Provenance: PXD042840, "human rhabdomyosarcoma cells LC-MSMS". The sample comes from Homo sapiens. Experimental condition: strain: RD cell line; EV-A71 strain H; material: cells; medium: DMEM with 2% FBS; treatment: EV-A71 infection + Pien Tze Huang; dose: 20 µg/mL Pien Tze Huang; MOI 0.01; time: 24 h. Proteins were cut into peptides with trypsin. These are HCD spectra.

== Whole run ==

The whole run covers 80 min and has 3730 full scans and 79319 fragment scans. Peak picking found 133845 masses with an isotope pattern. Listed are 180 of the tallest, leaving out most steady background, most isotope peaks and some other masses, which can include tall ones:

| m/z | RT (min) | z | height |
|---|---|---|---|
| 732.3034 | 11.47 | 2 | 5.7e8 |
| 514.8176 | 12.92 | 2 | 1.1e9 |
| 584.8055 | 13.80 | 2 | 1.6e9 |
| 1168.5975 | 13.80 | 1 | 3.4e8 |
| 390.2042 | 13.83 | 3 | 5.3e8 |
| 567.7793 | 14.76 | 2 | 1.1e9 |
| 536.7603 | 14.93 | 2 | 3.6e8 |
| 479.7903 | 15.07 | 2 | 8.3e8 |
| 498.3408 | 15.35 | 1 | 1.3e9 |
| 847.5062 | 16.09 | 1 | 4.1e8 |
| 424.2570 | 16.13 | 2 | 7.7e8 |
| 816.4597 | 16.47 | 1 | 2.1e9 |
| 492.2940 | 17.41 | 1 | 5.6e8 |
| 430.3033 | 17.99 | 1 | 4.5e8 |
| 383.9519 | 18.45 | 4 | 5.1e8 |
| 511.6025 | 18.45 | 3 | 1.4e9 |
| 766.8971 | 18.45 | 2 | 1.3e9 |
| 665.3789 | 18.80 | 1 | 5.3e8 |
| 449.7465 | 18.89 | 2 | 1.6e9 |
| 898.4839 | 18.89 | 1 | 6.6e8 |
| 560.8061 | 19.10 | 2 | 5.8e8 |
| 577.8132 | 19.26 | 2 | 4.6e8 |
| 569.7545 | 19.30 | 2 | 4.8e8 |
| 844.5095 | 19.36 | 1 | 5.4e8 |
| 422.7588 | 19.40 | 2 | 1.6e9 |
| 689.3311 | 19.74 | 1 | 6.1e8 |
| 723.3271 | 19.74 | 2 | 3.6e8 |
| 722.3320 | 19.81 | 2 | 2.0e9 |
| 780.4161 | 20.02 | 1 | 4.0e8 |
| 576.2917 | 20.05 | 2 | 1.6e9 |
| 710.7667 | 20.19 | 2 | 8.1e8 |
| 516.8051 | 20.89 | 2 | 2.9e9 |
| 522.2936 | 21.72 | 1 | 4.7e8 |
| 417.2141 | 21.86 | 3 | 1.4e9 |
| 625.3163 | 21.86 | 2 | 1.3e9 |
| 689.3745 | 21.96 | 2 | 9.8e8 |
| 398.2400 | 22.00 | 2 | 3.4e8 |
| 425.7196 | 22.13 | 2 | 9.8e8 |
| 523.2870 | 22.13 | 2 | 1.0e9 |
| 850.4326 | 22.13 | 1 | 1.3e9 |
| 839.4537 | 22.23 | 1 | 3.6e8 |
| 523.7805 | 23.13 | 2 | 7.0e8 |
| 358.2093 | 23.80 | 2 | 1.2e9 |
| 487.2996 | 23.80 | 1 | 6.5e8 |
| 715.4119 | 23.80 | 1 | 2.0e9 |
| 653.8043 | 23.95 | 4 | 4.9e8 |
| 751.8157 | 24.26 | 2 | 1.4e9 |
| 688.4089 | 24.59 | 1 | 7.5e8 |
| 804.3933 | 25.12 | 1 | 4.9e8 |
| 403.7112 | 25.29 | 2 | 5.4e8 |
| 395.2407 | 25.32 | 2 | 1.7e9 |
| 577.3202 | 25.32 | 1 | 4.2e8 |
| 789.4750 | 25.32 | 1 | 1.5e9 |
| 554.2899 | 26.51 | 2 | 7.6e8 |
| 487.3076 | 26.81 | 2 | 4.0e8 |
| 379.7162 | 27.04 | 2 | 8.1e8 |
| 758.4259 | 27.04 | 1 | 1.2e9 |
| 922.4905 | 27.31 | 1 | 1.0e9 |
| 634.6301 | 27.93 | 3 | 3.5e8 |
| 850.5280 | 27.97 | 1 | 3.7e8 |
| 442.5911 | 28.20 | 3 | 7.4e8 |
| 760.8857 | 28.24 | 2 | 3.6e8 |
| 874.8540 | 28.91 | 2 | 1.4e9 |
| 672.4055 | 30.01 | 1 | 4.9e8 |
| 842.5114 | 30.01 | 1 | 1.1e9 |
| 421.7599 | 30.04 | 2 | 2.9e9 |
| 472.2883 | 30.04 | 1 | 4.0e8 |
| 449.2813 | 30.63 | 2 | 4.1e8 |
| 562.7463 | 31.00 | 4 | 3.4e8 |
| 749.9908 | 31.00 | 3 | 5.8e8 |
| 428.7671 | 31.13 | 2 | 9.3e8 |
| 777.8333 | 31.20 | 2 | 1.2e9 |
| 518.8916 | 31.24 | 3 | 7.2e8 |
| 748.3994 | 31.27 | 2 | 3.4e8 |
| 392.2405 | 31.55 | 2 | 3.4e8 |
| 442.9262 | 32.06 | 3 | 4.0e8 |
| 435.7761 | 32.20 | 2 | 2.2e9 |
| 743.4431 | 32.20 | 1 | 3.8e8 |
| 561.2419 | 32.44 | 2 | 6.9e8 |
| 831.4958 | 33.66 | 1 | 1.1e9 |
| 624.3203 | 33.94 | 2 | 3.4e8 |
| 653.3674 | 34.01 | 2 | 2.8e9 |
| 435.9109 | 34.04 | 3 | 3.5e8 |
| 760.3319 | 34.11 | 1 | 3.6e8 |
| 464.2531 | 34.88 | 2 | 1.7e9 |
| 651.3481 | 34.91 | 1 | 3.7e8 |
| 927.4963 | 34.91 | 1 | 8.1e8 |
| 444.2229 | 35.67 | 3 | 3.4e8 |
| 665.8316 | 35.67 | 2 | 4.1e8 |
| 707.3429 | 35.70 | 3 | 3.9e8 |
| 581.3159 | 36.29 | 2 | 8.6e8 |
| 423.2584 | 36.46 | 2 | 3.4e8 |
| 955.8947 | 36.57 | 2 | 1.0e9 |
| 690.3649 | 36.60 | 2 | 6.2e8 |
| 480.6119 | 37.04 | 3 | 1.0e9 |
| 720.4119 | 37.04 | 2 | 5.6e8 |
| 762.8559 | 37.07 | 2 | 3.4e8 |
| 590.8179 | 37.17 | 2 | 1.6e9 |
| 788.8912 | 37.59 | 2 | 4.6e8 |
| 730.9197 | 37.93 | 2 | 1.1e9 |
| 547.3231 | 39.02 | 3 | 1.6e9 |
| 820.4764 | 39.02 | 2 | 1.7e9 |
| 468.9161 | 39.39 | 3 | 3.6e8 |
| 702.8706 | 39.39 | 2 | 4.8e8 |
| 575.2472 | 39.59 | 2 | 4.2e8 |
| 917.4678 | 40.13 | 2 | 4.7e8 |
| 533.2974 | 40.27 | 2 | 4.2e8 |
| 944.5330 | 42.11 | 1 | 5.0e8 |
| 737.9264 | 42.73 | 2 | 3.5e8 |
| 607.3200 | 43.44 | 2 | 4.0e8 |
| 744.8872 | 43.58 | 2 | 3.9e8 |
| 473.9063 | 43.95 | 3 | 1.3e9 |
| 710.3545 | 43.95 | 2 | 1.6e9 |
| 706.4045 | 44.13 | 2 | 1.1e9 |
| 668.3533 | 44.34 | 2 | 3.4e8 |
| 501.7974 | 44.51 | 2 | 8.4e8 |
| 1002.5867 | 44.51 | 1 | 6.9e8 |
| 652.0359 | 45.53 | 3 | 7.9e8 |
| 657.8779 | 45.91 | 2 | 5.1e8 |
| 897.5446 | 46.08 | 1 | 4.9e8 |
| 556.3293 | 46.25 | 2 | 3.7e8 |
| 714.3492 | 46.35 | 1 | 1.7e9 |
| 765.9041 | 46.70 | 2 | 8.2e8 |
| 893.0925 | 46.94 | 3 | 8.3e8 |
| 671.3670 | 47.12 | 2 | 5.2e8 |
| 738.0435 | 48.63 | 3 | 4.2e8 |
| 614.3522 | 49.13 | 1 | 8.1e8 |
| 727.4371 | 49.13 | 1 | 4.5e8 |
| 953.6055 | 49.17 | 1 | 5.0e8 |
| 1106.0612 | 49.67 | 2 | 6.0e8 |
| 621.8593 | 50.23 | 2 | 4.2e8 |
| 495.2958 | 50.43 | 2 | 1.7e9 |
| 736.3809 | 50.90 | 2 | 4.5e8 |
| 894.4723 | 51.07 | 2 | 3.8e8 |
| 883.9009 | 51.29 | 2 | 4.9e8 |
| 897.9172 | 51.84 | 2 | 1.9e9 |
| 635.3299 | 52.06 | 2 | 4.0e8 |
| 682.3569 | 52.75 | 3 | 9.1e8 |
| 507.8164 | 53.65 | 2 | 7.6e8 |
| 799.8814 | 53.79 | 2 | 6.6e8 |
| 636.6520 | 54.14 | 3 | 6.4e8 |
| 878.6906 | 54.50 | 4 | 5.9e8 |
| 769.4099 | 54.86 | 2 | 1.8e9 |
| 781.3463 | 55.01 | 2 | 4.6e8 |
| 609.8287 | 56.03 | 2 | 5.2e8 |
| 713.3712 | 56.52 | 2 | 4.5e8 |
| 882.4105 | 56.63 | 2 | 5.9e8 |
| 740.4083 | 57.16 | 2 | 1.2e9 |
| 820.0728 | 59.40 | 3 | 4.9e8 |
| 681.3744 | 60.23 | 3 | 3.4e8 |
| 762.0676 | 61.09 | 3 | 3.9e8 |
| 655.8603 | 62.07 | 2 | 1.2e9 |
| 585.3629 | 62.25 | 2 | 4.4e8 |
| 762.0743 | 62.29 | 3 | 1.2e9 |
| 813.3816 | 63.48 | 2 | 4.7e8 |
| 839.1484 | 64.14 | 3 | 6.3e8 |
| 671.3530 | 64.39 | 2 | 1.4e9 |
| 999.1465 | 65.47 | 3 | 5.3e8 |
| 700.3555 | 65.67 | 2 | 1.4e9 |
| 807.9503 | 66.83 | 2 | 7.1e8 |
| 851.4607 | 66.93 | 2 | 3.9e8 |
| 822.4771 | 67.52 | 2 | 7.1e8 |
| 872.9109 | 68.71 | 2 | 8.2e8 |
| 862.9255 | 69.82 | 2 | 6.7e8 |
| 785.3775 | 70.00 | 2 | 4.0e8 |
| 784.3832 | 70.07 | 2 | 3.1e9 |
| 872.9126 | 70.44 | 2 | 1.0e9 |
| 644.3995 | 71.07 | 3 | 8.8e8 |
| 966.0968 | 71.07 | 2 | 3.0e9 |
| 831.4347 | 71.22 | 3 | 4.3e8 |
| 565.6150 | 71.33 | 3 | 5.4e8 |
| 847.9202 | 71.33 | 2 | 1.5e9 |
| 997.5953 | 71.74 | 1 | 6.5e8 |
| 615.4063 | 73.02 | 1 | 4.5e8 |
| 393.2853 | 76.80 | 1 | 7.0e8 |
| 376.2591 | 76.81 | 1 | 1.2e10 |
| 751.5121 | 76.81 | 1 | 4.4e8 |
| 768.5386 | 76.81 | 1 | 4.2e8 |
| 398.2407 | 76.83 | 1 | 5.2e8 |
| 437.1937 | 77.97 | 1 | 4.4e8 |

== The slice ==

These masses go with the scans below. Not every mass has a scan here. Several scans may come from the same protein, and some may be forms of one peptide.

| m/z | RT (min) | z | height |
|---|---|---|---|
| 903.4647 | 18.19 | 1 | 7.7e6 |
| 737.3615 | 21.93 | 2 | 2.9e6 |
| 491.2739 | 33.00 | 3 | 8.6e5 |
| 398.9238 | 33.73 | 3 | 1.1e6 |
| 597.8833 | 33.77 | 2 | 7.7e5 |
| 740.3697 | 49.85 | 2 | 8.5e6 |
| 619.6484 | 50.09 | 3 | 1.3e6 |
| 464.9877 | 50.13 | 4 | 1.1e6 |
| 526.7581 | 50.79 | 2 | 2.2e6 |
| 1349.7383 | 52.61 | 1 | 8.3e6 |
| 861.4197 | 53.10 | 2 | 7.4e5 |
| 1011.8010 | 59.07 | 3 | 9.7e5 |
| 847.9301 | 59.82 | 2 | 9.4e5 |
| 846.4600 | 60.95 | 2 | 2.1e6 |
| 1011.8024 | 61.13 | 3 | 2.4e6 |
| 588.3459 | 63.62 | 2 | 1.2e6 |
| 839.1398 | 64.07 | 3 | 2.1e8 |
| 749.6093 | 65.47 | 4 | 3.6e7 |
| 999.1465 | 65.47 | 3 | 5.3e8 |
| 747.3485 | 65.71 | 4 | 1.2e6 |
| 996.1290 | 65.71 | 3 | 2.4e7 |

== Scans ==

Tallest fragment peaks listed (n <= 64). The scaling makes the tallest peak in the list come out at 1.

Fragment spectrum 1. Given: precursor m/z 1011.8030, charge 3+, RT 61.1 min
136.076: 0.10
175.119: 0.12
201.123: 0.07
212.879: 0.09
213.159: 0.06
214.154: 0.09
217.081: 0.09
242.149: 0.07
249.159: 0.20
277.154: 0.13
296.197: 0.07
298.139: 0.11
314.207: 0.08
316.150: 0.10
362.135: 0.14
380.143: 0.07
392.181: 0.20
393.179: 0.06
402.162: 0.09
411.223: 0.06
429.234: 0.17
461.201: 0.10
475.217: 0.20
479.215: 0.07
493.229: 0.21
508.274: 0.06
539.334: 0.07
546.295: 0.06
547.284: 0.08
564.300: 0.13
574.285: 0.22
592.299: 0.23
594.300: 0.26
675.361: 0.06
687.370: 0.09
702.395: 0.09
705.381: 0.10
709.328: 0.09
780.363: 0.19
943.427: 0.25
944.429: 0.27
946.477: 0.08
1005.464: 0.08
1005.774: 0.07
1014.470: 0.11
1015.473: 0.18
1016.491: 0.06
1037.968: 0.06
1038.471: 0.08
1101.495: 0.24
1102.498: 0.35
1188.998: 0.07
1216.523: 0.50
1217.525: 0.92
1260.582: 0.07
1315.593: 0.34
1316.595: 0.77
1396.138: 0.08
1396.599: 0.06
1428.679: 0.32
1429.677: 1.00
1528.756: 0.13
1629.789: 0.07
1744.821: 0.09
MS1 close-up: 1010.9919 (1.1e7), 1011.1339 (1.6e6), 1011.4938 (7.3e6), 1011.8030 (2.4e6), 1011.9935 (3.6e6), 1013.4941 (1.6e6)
Rank 1: unassigned

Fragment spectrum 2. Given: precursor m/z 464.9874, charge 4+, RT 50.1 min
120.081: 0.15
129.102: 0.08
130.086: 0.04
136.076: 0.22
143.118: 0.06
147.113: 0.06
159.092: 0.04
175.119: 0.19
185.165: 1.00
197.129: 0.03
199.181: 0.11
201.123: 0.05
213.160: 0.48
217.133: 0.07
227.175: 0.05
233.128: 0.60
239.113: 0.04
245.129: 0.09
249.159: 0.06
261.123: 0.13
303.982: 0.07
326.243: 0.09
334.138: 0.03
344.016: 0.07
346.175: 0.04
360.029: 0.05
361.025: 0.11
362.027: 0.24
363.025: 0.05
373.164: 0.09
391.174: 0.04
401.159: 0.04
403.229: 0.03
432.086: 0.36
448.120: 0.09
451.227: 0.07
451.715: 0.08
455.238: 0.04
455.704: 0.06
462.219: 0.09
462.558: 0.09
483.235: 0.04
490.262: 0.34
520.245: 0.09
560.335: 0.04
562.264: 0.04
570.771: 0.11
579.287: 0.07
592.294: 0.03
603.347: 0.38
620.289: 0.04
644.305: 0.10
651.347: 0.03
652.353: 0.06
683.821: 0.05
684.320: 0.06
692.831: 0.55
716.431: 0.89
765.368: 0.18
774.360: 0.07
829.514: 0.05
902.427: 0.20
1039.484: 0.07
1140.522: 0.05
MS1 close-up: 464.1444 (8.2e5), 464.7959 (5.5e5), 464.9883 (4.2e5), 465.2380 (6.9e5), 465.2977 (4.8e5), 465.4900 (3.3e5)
Rank 1: VLPYPFTHHWQFER 0.99
Source protein: U3 small nucleolar RNA-associated protein 14 homolog A (UTP14A, Q9BVJ6)
Assignments: a2 185.165 | int PY-CO 233.128 | y10++ 692.831 | b2 213.160 | imm Y 136.076 | y6 902.427 | y1 175.119 | y5 765.368 | imm F 120.081 | int PY 261.123 | y8++ 570.771 | y9++ 644.305 | y7++ 520.245 | y10+++ 462.219 | int PF 245.129 | y6++ 451.715 | y11++ 774.360 | y3 451.227 | y4 579.287 | int PF-CO 217.133 | y7 1039.484 | y10-NH3++ 684.320 | y8 1140.522 | y10-H2O++ 683.821 | int PFTHH 620.289 | imm W 159.092 | y4-NH3 562.264 | int PFTH 483.235 | int PFT 346.175 | int TH 239.113
Likely interfering peptide: VIILSLDR/2 at m/z 464.80, with b3 326.243 | y3 403.229 | y4 490.262 | y5 603.347 | y6 716.431 | y7 829.514

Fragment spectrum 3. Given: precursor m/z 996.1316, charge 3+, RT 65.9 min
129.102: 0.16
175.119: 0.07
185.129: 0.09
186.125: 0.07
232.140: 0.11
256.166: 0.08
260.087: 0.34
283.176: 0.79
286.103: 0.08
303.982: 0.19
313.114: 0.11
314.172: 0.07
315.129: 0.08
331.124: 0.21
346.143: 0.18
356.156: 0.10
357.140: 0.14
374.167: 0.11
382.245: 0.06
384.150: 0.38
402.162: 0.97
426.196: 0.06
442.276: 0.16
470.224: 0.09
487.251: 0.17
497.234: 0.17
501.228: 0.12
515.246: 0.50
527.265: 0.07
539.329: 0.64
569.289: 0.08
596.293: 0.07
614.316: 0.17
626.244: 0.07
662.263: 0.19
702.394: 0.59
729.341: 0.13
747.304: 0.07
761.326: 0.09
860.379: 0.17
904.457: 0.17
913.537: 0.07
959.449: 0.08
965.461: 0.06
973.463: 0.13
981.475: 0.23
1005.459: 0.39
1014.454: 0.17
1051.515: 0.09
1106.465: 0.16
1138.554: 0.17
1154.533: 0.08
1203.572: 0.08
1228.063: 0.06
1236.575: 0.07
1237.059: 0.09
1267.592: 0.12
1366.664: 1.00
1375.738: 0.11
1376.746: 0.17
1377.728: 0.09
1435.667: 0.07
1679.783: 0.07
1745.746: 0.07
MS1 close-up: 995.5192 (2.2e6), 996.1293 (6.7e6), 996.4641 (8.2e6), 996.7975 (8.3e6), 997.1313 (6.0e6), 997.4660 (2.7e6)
Rank 1: SGDAAIVDMVPGKPMC[+47.9847]VESFSDYPPLGR 0.85
Source protein: Elongation factor 1-alpha 1 (EEF1A1, P68104) (or a close relative)
Assignments: y12 1366.664 | b5 402.162 | int PGK 283.176 | y5 539.329 | y6 702.394 | b6 515.246 | y18-H2O++ 1005.459 | b5-H2O 384.150 | b3 260.087 | b4 331.124 | int PGKPMC[+47.9847] 662.263 | int VDM 346.143 | b6-H2O 497.234 | a6 487.251 | b9 860.379 | y8 904.457 | y10 1138.554 | b7 614.316 | y18++ 1014.454 | y4 442.276 | b8 729.341 | y11 1267.592 | b4-H2O 313.114 | a5 374.167 | y2 232.140 | int AI 185.129 | y9 1051.515 | b10 959.449 | int AAI 256.166 | int GDAA 315.129 | y22++ 1236.575 | y1 175.119 | y15 1745.746 | int GK 186.125 | int VPGK 382.245 | y22-NH3++ 1228.063

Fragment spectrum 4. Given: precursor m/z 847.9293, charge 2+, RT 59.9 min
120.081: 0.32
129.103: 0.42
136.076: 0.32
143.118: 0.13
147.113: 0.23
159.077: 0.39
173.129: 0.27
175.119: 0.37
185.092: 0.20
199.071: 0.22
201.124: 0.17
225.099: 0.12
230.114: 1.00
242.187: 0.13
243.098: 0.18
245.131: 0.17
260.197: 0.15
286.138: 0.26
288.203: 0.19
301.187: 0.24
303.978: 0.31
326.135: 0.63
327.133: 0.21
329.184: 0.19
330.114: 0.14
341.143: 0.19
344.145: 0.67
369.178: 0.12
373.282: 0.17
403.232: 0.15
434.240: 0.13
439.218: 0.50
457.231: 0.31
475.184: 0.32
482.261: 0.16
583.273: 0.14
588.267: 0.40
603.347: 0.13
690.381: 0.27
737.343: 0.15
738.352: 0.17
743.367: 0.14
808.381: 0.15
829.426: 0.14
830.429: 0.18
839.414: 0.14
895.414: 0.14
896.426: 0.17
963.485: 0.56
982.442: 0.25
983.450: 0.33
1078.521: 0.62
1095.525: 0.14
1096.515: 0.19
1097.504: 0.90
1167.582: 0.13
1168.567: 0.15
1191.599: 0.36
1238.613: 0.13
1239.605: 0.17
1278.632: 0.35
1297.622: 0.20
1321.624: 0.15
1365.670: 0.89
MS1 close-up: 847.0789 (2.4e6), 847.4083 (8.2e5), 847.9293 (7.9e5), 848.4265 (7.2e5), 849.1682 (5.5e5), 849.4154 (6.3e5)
Rank 1: SAAVSSLDC[+57.0215]LSSIVER picked at isotope +1 0.99
Source protein: Myoblast determination protein 1 (MYOD1, P15172)
Assignments: b3 230.114 | y12 1365.670 | y9 1078.521 | y8 963.485 | b2 159.077 | y1 175.119 | y10 1191.599 | y11 1278.632 | y6 690.381 | a4 301.187 | b4 329.184 | y3 403.232 | y5 603.347

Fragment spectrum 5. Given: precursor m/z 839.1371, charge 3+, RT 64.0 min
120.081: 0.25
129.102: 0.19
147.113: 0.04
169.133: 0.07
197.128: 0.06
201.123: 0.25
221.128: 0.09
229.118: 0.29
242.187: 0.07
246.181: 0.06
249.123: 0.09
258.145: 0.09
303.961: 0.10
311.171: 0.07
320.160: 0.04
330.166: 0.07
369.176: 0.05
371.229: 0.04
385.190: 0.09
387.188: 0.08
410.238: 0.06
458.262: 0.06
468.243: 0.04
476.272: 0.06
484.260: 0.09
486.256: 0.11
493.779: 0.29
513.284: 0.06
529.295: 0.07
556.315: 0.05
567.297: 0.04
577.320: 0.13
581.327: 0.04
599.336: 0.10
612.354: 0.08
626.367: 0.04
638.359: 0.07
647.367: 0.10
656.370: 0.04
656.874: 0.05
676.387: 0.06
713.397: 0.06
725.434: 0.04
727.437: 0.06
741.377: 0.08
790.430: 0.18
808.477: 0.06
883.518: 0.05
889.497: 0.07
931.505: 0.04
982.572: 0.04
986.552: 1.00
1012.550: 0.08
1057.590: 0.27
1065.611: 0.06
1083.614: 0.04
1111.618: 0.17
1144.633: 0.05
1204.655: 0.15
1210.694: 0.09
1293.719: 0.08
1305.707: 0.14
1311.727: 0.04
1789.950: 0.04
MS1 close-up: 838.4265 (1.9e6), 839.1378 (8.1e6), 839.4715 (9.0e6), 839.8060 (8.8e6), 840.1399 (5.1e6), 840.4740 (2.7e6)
Rank 1: VETGVLKPGMVVTFAPVNVTTEVK 0.99
Source protein: Elongation factor 1-alpha 1 (EEF1A1, P68104) (or a close relative)
Assignments: y9 986.552 | b2 229.118 | y9++ 493.779 | y10 1057.590 | imm F 120.081 | a2 201.123 | y1-H2O 129.102 | y7 790.430 | b11 1111.618 | y11 1204.655 | y12 1305.707 | y5 577.320 | b5 486.256 | b13-H2O++ 647.367 | b6 599.336 | b12 1210.694 | int PGMV 385.190 | int TF-CO 221.128 | int PGMVV 484.260 | int TF 249.123 | int TGV 258.145 | b10 1012.550 | b4 387.188 | b13-H2O 1293.719 | int PV-CO 169.133 | y8 889.497 | int LK 242.187 | b3 330.166 | y10++ 529.295 | int PVN 311.171 | int PVNV 410.238 | y2 246.181 | y4 476.272 | b7 727.437 | y6 676.387 | int PV 197.128 | y4-H2O 458.262 | b11++ 556.315 | b13++ M+1 656.874 | b4-H2O 369.176 | b6-H2O 581.327 | b13++ 656.370 | y1 147.113 | b13 1311.727 | int TFA 320.160 | int TGVL 371.229 | b5-H2O 468.243

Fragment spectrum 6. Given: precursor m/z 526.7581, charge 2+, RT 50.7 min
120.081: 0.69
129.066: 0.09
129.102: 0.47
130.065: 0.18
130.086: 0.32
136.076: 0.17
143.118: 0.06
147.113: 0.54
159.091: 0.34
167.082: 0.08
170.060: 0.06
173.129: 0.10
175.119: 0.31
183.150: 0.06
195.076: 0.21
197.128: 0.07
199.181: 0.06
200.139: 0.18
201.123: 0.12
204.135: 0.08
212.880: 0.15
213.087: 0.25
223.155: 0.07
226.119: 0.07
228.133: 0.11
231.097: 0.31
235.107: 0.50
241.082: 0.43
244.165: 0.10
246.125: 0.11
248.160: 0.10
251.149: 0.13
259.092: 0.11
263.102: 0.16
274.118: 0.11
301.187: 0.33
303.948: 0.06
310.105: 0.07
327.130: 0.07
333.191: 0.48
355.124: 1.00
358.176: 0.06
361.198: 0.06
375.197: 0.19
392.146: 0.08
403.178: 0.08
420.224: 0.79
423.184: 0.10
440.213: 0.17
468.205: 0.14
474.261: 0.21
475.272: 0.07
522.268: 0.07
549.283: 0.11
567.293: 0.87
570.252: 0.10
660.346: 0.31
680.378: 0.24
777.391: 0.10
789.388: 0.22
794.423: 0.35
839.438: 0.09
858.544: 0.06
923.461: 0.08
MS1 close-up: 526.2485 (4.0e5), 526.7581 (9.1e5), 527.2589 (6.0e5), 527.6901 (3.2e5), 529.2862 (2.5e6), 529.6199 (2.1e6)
Rank 1: EENLFSWK 0.99
Source protein: Coilin (COIL, P38432)
Assignments: b3-H2O 355.124 | y4 567.293 | y3 420.224 | imm F 120.081 | y1 147.113 | int FS 235.107 | y2 333.191 | y1-H2O 129.102 | b2-H2O 241.082 | y6 794.423 | imm W 159.091 | y1-NH3 130.086 | a2 231.097 | y5 680.378 | int NL-CO 200.139 | b4-H2O 468.205 | b2 259.092 | int SW-CO 246.125 | y4-H2O 549.283 | int SW 274.118 | int NL 228.133 | y6-NH3 777.391 | y7 923.461

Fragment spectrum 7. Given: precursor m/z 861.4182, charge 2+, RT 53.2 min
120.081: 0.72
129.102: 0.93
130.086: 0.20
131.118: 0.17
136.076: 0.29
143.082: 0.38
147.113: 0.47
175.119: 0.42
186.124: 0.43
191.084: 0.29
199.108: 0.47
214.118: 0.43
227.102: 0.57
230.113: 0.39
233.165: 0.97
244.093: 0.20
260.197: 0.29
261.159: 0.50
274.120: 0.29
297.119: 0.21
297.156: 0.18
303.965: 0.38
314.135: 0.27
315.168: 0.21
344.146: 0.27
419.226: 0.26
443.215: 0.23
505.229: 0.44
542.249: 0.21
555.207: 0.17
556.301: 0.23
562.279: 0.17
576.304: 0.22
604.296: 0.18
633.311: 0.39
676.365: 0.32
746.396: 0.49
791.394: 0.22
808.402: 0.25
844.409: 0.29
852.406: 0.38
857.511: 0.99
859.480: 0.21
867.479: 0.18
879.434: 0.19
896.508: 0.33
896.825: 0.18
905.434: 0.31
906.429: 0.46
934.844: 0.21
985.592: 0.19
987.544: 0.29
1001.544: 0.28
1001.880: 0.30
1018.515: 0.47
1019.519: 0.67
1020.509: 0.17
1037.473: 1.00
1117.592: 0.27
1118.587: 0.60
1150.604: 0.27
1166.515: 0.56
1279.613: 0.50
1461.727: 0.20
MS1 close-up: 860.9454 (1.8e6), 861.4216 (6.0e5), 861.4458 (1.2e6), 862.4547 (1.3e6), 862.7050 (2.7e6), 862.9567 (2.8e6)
Rank 1: NVTQIEPFC[+57.0215]LETDR 0.99
Source protein: Targeting protein for Xklp2 (TPX2, Q9ULW0)
Assignments: y8 1037.473 | imm F 120.081 | y9 1166.515 | y10 1279.613 | b2 214.118 | a2 186.124 | y1 175.119 | y5 633.311 | parent-H2O++ 852.406 | b5 556.301 | b3 315.168 | b3-H2O 297.156

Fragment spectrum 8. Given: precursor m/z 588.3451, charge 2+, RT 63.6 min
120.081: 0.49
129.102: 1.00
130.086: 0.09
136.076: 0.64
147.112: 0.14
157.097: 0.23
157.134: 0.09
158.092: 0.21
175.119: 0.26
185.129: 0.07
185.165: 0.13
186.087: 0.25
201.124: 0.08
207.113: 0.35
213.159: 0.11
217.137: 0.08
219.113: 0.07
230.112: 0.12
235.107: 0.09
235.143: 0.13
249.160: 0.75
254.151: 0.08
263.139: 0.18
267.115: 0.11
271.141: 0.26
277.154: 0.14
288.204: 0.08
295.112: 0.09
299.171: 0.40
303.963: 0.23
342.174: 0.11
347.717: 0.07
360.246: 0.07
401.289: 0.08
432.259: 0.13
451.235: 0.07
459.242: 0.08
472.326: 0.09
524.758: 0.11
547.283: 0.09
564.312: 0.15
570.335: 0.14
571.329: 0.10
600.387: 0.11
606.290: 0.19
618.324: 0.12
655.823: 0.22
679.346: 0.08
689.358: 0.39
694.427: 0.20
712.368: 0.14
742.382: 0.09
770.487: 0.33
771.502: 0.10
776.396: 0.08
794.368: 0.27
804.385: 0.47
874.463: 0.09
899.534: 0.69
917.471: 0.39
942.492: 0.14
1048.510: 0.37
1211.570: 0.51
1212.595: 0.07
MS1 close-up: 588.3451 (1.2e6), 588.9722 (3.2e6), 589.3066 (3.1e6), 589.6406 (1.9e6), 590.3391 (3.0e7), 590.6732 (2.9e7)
Rank 1: YIEGLQALLR 0.99
Source protein: Myoblast determination protein 1 (MYOD1, P15172)
Assignments: a2 249.160 | y8 899.534 | imm Y 136.076 | int GLQ 299.171 | y7 770.487 | y1 175.119 | y1-NH3 158.092 | b2 277.154 | y5 600.387 | y4 472.326 | y2 288.204 | y3 401.289

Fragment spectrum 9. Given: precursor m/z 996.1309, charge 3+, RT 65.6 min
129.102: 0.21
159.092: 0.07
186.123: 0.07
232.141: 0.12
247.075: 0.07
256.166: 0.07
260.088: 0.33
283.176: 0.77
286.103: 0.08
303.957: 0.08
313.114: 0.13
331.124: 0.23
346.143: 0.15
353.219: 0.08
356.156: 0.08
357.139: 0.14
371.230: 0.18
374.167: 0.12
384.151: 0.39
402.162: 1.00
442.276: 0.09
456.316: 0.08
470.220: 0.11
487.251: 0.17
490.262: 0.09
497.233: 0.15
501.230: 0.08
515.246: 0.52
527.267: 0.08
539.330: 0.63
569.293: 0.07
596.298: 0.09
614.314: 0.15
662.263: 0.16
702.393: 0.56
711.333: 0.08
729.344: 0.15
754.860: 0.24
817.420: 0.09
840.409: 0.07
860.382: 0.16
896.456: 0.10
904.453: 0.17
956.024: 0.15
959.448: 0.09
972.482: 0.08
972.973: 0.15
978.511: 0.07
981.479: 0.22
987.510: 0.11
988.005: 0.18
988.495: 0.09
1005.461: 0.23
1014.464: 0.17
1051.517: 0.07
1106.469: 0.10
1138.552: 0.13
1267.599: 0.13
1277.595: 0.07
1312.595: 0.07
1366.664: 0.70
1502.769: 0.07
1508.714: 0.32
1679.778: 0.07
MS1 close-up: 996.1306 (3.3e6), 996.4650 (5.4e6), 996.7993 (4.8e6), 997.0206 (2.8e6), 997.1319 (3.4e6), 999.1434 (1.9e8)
Same precursor as scan 3 and at about the same time. Shared peaks include that scan's y5, y6, y8, y9, y10, y11, y12 and y18++.
Rank 1: SGDAAIVDMVPGKPMC[+47.9847]VESFSDYPPLGR 0.60
Source protein: Elongation factor 1-alpha 1 (EEF1A1, P68104) (or a close relative), if the peptide is right
Assignments: b5 402.162 | int PGK 283.176 | y12 1366.664 | y5 539.330 | y6 702.393 | b6 515.246 | b5-H2O 384.151 | b3 260.088 | b4 331.124 | y18-H2O++ 1005.461 | a6 487.251 | y18++ 1014.464 | y8 904.453 | int PGKPMC[+47.9847] 662.263 | b9 860.382 | b6-H2O 497.233 | b7 614.314 | int VDM 346.143 | b8 729.344 | y10 1138.552 | b4-H2O 313.114 | y11 1267.599 | y2 232.141 | a5 374.167 | y4 442.276 | y7 817.420 | b10 959.448 | b8-H2O 711.333 | int AAI 256.166 | y9 1051.517 | int DM 247.075 | int GK 186.123

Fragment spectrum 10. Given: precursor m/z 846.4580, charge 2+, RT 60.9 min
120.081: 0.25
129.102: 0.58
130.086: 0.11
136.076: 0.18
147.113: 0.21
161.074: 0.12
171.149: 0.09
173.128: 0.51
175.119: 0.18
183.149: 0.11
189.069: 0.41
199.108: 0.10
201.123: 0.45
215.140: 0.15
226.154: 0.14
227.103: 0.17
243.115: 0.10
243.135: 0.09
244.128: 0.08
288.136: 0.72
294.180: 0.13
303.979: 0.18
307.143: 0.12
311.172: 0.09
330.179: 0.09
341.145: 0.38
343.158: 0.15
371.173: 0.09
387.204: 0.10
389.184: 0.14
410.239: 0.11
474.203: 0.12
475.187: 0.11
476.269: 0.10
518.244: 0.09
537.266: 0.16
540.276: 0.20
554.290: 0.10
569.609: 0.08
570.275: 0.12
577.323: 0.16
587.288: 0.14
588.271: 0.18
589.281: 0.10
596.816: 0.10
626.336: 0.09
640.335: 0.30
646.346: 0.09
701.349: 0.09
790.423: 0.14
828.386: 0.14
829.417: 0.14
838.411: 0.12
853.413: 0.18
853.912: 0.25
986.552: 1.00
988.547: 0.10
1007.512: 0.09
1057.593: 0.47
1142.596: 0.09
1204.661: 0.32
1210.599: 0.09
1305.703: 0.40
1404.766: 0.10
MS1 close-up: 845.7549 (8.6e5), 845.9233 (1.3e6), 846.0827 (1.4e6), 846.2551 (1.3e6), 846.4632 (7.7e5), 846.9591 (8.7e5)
Against scan 5, the neutral mass is about 823.49 Da lighter. The peaks in common include scan 5's y1, y4, y5, y7, y9, y10, y11 and y12. Shifted by that mass: that scan's b11 to 288.136 (b3 here), b12 to 387.204 (b4 here).
Rank 1: GMVVTFAPVNVTTEVK 0.99
Source protein: Elongation factor 1-alpha 1 (EEF1A1, P68104) (or a close relative)
Assignments: y9 986.552 | b3 288.136 | y1-H2O 129.102 | y10 1057.593 | b2 189.069 | y12 1305.703 | y11 1204.661 | imm F 120.081 | y1 147.113 | y5 577.323 | y7 790.423 | a2 161.074 | y1-NH3 130.086 | int PVNV 410.239 | y4 476.269 | y13 1404.766 | b4 387.204 | int PVN 311.172

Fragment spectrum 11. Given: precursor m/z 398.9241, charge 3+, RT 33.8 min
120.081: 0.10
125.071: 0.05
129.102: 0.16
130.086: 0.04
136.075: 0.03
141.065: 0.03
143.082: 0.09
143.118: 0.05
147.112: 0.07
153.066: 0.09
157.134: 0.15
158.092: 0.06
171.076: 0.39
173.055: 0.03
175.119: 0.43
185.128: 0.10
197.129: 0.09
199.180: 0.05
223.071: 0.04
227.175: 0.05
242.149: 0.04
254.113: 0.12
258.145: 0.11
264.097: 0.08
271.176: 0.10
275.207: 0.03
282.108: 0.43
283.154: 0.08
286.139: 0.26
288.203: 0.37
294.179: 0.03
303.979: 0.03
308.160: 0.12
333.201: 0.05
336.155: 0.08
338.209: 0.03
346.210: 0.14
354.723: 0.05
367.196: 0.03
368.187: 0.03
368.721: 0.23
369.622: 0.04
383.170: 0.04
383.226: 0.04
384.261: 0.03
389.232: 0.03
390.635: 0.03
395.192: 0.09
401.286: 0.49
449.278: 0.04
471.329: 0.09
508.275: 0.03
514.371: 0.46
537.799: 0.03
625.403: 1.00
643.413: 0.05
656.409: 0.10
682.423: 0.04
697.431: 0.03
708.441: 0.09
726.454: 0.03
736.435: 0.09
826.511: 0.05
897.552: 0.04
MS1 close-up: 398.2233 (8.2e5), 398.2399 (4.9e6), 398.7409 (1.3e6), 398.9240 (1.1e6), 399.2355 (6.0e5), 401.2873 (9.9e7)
Rank 1: LALAGIGQPVKK 0.90
Source protein: Targeting protein for Xklp2 (TPX2, Q9ULW0)
Assignments: y1-H2O 129.102 | a2 157.134 | b2 185.128 | y6 656.409 | y4 471.329 | y1 147.112 | y8 826.511 | y1-NH3 130.086 | y9 897.552 | y9++ 449.278 | y2 275.207

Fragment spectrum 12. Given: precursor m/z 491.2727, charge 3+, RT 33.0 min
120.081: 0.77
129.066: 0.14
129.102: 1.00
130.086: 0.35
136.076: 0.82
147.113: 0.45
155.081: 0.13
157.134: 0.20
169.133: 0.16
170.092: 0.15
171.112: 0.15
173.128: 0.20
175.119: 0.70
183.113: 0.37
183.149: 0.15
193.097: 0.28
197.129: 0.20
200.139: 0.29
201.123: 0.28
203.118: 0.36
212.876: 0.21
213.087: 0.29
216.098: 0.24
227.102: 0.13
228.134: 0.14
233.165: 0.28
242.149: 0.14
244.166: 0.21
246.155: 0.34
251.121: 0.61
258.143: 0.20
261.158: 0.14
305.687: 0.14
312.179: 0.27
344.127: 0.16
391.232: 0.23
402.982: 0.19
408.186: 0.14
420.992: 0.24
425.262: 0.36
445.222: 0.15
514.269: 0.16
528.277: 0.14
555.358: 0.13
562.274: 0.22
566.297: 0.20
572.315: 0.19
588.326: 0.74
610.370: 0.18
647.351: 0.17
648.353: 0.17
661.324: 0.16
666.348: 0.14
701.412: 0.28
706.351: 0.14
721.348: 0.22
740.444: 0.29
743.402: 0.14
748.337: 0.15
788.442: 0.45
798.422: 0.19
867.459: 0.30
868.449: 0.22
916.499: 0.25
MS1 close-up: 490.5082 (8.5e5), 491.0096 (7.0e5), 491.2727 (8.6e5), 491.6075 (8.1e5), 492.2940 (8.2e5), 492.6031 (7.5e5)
Rank 1: QVLSQQSLYLHR 0.99
Source protein: Tripartite motif-containing protein 16-like protein (TRIM16L, Q309B1) (or a close relative)
Assignments: imm Y 136.076 | y4 588.326 | y1 175.119 | y6 788.442 | y3 425.262 | b8-NH3 867.459 | a2 200.139 | y5 701.412 | y2 312.179 | y7 916.499 | y9++ 566.297 | y8-NH3++ 514.269 | b2 228.134

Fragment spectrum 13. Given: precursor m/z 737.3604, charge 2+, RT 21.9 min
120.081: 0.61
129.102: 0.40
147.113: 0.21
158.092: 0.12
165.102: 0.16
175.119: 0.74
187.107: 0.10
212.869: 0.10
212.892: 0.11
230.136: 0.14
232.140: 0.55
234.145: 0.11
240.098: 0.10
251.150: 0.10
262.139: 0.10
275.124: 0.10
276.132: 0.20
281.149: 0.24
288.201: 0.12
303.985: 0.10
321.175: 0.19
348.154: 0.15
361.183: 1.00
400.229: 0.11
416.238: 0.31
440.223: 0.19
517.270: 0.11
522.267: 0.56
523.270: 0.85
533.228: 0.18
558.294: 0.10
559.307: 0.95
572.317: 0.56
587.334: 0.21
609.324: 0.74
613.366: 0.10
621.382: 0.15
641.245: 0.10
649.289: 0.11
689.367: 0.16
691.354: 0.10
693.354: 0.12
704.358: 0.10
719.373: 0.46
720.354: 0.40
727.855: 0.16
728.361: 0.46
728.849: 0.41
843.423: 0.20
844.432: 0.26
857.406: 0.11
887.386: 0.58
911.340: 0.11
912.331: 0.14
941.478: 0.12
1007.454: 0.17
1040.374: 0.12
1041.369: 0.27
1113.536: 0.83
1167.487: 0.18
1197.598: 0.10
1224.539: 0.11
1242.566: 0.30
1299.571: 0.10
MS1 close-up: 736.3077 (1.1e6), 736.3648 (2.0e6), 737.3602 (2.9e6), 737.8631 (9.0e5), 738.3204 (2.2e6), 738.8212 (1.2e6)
Rank 1: VSLMRPQEGDEGR 0.99
Source protein: a variant or close relative of Anthrax toxin receptor 2 (ANTXR2, P58335)
Assignments: y3 361.183 | b10 1113.536 | y1 175.119 | y8 887.386 | y2 232.140 | parent-H2O++ 728.361 | parent-NH3++ 728.849 | b11 1242.566 | b5 587.334 | y5 533.228 | b8 941.478 | y1-NH3 158.092 | b2 187.107

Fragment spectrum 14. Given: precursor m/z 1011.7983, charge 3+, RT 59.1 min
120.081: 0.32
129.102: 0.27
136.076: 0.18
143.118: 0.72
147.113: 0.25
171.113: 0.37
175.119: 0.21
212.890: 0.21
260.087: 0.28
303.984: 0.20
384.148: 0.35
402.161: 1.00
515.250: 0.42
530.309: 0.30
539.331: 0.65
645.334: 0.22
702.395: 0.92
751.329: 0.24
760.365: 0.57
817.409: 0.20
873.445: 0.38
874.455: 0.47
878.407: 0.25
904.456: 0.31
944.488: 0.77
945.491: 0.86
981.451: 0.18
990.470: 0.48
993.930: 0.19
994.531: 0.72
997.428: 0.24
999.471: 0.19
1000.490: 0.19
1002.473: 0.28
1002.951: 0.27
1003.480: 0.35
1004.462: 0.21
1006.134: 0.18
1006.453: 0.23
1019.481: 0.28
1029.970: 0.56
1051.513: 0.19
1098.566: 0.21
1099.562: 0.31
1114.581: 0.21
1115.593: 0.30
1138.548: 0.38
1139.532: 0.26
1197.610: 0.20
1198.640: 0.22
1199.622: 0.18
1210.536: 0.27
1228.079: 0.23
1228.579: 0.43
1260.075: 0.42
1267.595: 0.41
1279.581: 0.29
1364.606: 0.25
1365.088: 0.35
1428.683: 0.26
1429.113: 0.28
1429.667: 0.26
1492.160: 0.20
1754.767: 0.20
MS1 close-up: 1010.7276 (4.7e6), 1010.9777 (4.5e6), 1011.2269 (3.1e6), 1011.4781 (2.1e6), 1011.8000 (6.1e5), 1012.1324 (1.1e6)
Compared with scan 3, the neutral mass is about 47.00 Da heavier. Recurring here: that scan's b6, y1, y5, y6, y8, y9, y10 and y11. Shifted by that mass, divided by the ion's charge: that scan's y22++ to 1260.075.
Rank 1: SGDAAIVDM[+15.9949]VPGKPMC[+57.0215]VESFSDYPPLGR with a sodium ion in place of a proton (+21.982 Da); the site is not settled 0.80
Source protein: Elongation factor 1-alpha 1 (EEF1A1, P68104) (or a close relative), if the peptide is right
Assignments: b5 402.161 | y6 702.395 | y5 539.331 | parent-CH4SO+++ 990.470 | y22-CH4SO++ M+1 1228.579 | y22++ 1260.075 | b6 515.250 | y11 1267.595 | y10 1138.548 | b5-H2O 384.148 | imm F 120.081 | y8 904.456 | b13 1279.581 | b3 260.087 | y21++ 1210.536 | b8 751.329 | b10 997.428 | y22-CH4SO++ 1228.079 | y1 175.119 | y7 817.409 | y15 1754.767 | y9 1051.513 | imm Y 136.076 | parent-NH3+++ 1006.134

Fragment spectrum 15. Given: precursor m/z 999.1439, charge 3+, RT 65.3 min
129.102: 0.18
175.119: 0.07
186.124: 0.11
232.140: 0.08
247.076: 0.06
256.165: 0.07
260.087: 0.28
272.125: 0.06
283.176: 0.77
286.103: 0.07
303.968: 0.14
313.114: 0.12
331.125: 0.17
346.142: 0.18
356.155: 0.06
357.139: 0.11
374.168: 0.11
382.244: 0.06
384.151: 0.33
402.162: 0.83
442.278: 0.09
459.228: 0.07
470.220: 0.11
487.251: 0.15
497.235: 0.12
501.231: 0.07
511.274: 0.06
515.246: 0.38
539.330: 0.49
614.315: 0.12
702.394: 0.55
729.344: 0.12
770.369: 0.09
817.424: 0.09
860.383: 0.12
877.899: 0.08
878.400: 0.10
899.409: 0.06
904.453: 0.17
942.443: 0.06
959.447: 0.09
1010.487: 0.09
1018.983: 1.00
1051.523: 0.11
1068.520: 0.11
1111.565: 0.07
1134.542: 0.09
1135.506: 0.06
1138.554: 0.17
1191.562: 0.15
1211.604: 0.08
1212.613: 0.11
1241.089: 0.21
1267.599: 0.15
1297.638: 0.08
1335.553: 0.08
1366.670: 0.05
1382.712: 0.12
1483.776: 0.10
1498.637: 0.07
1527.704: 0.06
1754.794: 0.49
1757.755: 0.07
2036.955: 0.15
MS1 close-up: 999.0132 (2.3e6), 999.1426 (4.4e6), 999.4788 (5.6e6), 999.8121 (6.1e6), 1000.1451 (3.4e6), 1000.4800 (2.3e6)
Relative to scan 3, the neutral mass is about 9.04 Da heavier. Shared peaks include scan 3's y4, y5, y6, y8, y9, y10, y11 and y12. Shifted by that mass, divided by the ion's charge: scan 3's y15 to 1754.794, y18++ to 1018.983, y22++ to 1241.089.
Rank 1: SGDAAIVDMVPGKPMC[+57.0215]VESFSDYPPLGR 0.99
Source protein: Elongation factor 1-alpha 1 (EEF1A1, P68104) (or a close relative)
Assignments: y18++ 1018.983 | b5 402.162 | int PGK 283.176 | y6 702.394 | y5 539.330 | y15 1754.794 | b6 515.246 | b5-H2O 384.151 | b3 260.087 | y22++ 1241.089 | int VDM 346.142 | y8 904.453 | b4 331.125 | y10 1138.554 | y18 2036.955 | y11 1267.599 | a6 487.251 | y21++ 1191.562 | b6-H2O 497.235 | b9 860.383 | b7 614.315 | b8 729.344 | b4-H2O 313.114 | y9 1051.523 | y19++ 1068.520 | int GK 186.124 | a5 374.168 | y15++ M+1 878.400 | y4 442.278 | y7 817.424 | b10 959.447 | y15++ 877.899 | y2 232.140 | y23++ 1297.638 | int AAI 256.165 | y1 175.119 | int IVDM 459.228 | int PGKPM 511.274 | int VPGK 382.244 | int DM 247.076 | y12 1366.670

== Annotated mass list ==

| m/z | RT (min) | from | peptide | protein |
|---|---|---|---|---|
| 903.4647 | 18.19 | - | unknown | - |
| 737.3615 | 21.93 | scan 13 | VSLMRPQEGDEGR | a variant or close relative of ANTXR2 |
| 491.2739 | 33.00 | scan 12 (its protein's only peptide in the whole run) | QVLSQQSLYLHR | TRIM16L (or a close relative) (rests on one peptide) |
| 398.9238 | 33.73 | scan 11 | LALAGIGQPVKK | TPX2 |
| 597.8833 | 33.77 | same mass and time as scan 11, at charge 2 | LALAGIGQPVKK | TPX2 |
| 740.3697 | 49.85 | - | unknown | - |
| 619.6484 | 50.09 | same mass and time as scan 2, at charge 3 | VLPYPFTHHWQFER | UTP14A |
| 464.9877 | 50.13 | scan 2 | VLPYPFTHHWQFER | UTP14A |
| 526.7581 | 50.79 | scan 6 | EENLFSWK | COIL |
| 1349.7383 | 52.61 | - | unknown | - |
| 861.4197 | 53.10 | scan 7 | NVTQIEPFC[+57.0215]LETDR | TPX2 |
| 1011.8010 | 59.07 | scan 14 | SGDAAIVDM[+15.9949]VPGKPMC[+57.0215]VESFSDYPPLGR + a sodium ion in place of a proton (+21.982 Da) (site open) (uncertain) | EEF1A1 (or a close relative), if the peptide is right |
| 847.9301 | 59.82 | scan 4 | SAAVSSLDC[+57.0215]LSSIVER picked at isotope +1 | MYOD1 |
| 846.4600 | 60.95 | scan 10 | GMVVTFAPVNVTTEVK | EEF1A1 (or a close relative) |
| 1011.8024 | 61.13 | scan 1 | unknown | - |
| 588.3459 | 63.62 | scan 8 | YIEGLQALLR | MYOD1 |
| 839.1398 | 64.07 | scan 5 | VETGVLKPGMVVTFAPVNVTTEVK | EEF1A1 (or a close relative) |
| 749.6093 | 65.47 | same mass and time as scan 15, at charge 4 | SGDAAIVDMVPGKPMC[+57.0215]VESFSDYPPLGR | EEF1A1 (or a close relative) |
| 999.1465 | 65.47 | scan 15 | SGDAAIVDMVPGKPMC[+57.0215]VESFSDYPPLGR | EEF1A1 (or a close relative) |
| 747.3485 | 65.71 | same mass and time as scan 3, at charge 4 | SGDAAIVDMVPGKPMC[+47.9847]VESFSDYPPLGR | EEF1A1 (or a close relative) |
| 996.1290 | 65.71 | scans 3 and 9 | SGDAAIVDMVPGKPMC[+47.9847]VESFSDYPPLGR | EEF1A1 (or a close relative) |

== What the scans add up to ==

- Scans 3, 5, 10 and 15: 3 peptides of Elongation factor 1-alpha 1 (EEF1A1, P68104). These scans cover residues 267-290 and 396-423 of its 462 residues. Each could also come from a close relative. Scans 9 and 14 may belong here too.
- Scans 4 and 8: 2 peptides of Myoblast determination protein 1 (MYOD1, P15172). These scans cover residues 156-165 and 243-258 of its 320 residues.
- Scans 7 and 11: 2 peptides of Targeting protein for Xklp2 (TPX2, Q9ULW0). These scans cover residues 238-249 and 586-599 of its 747 residues.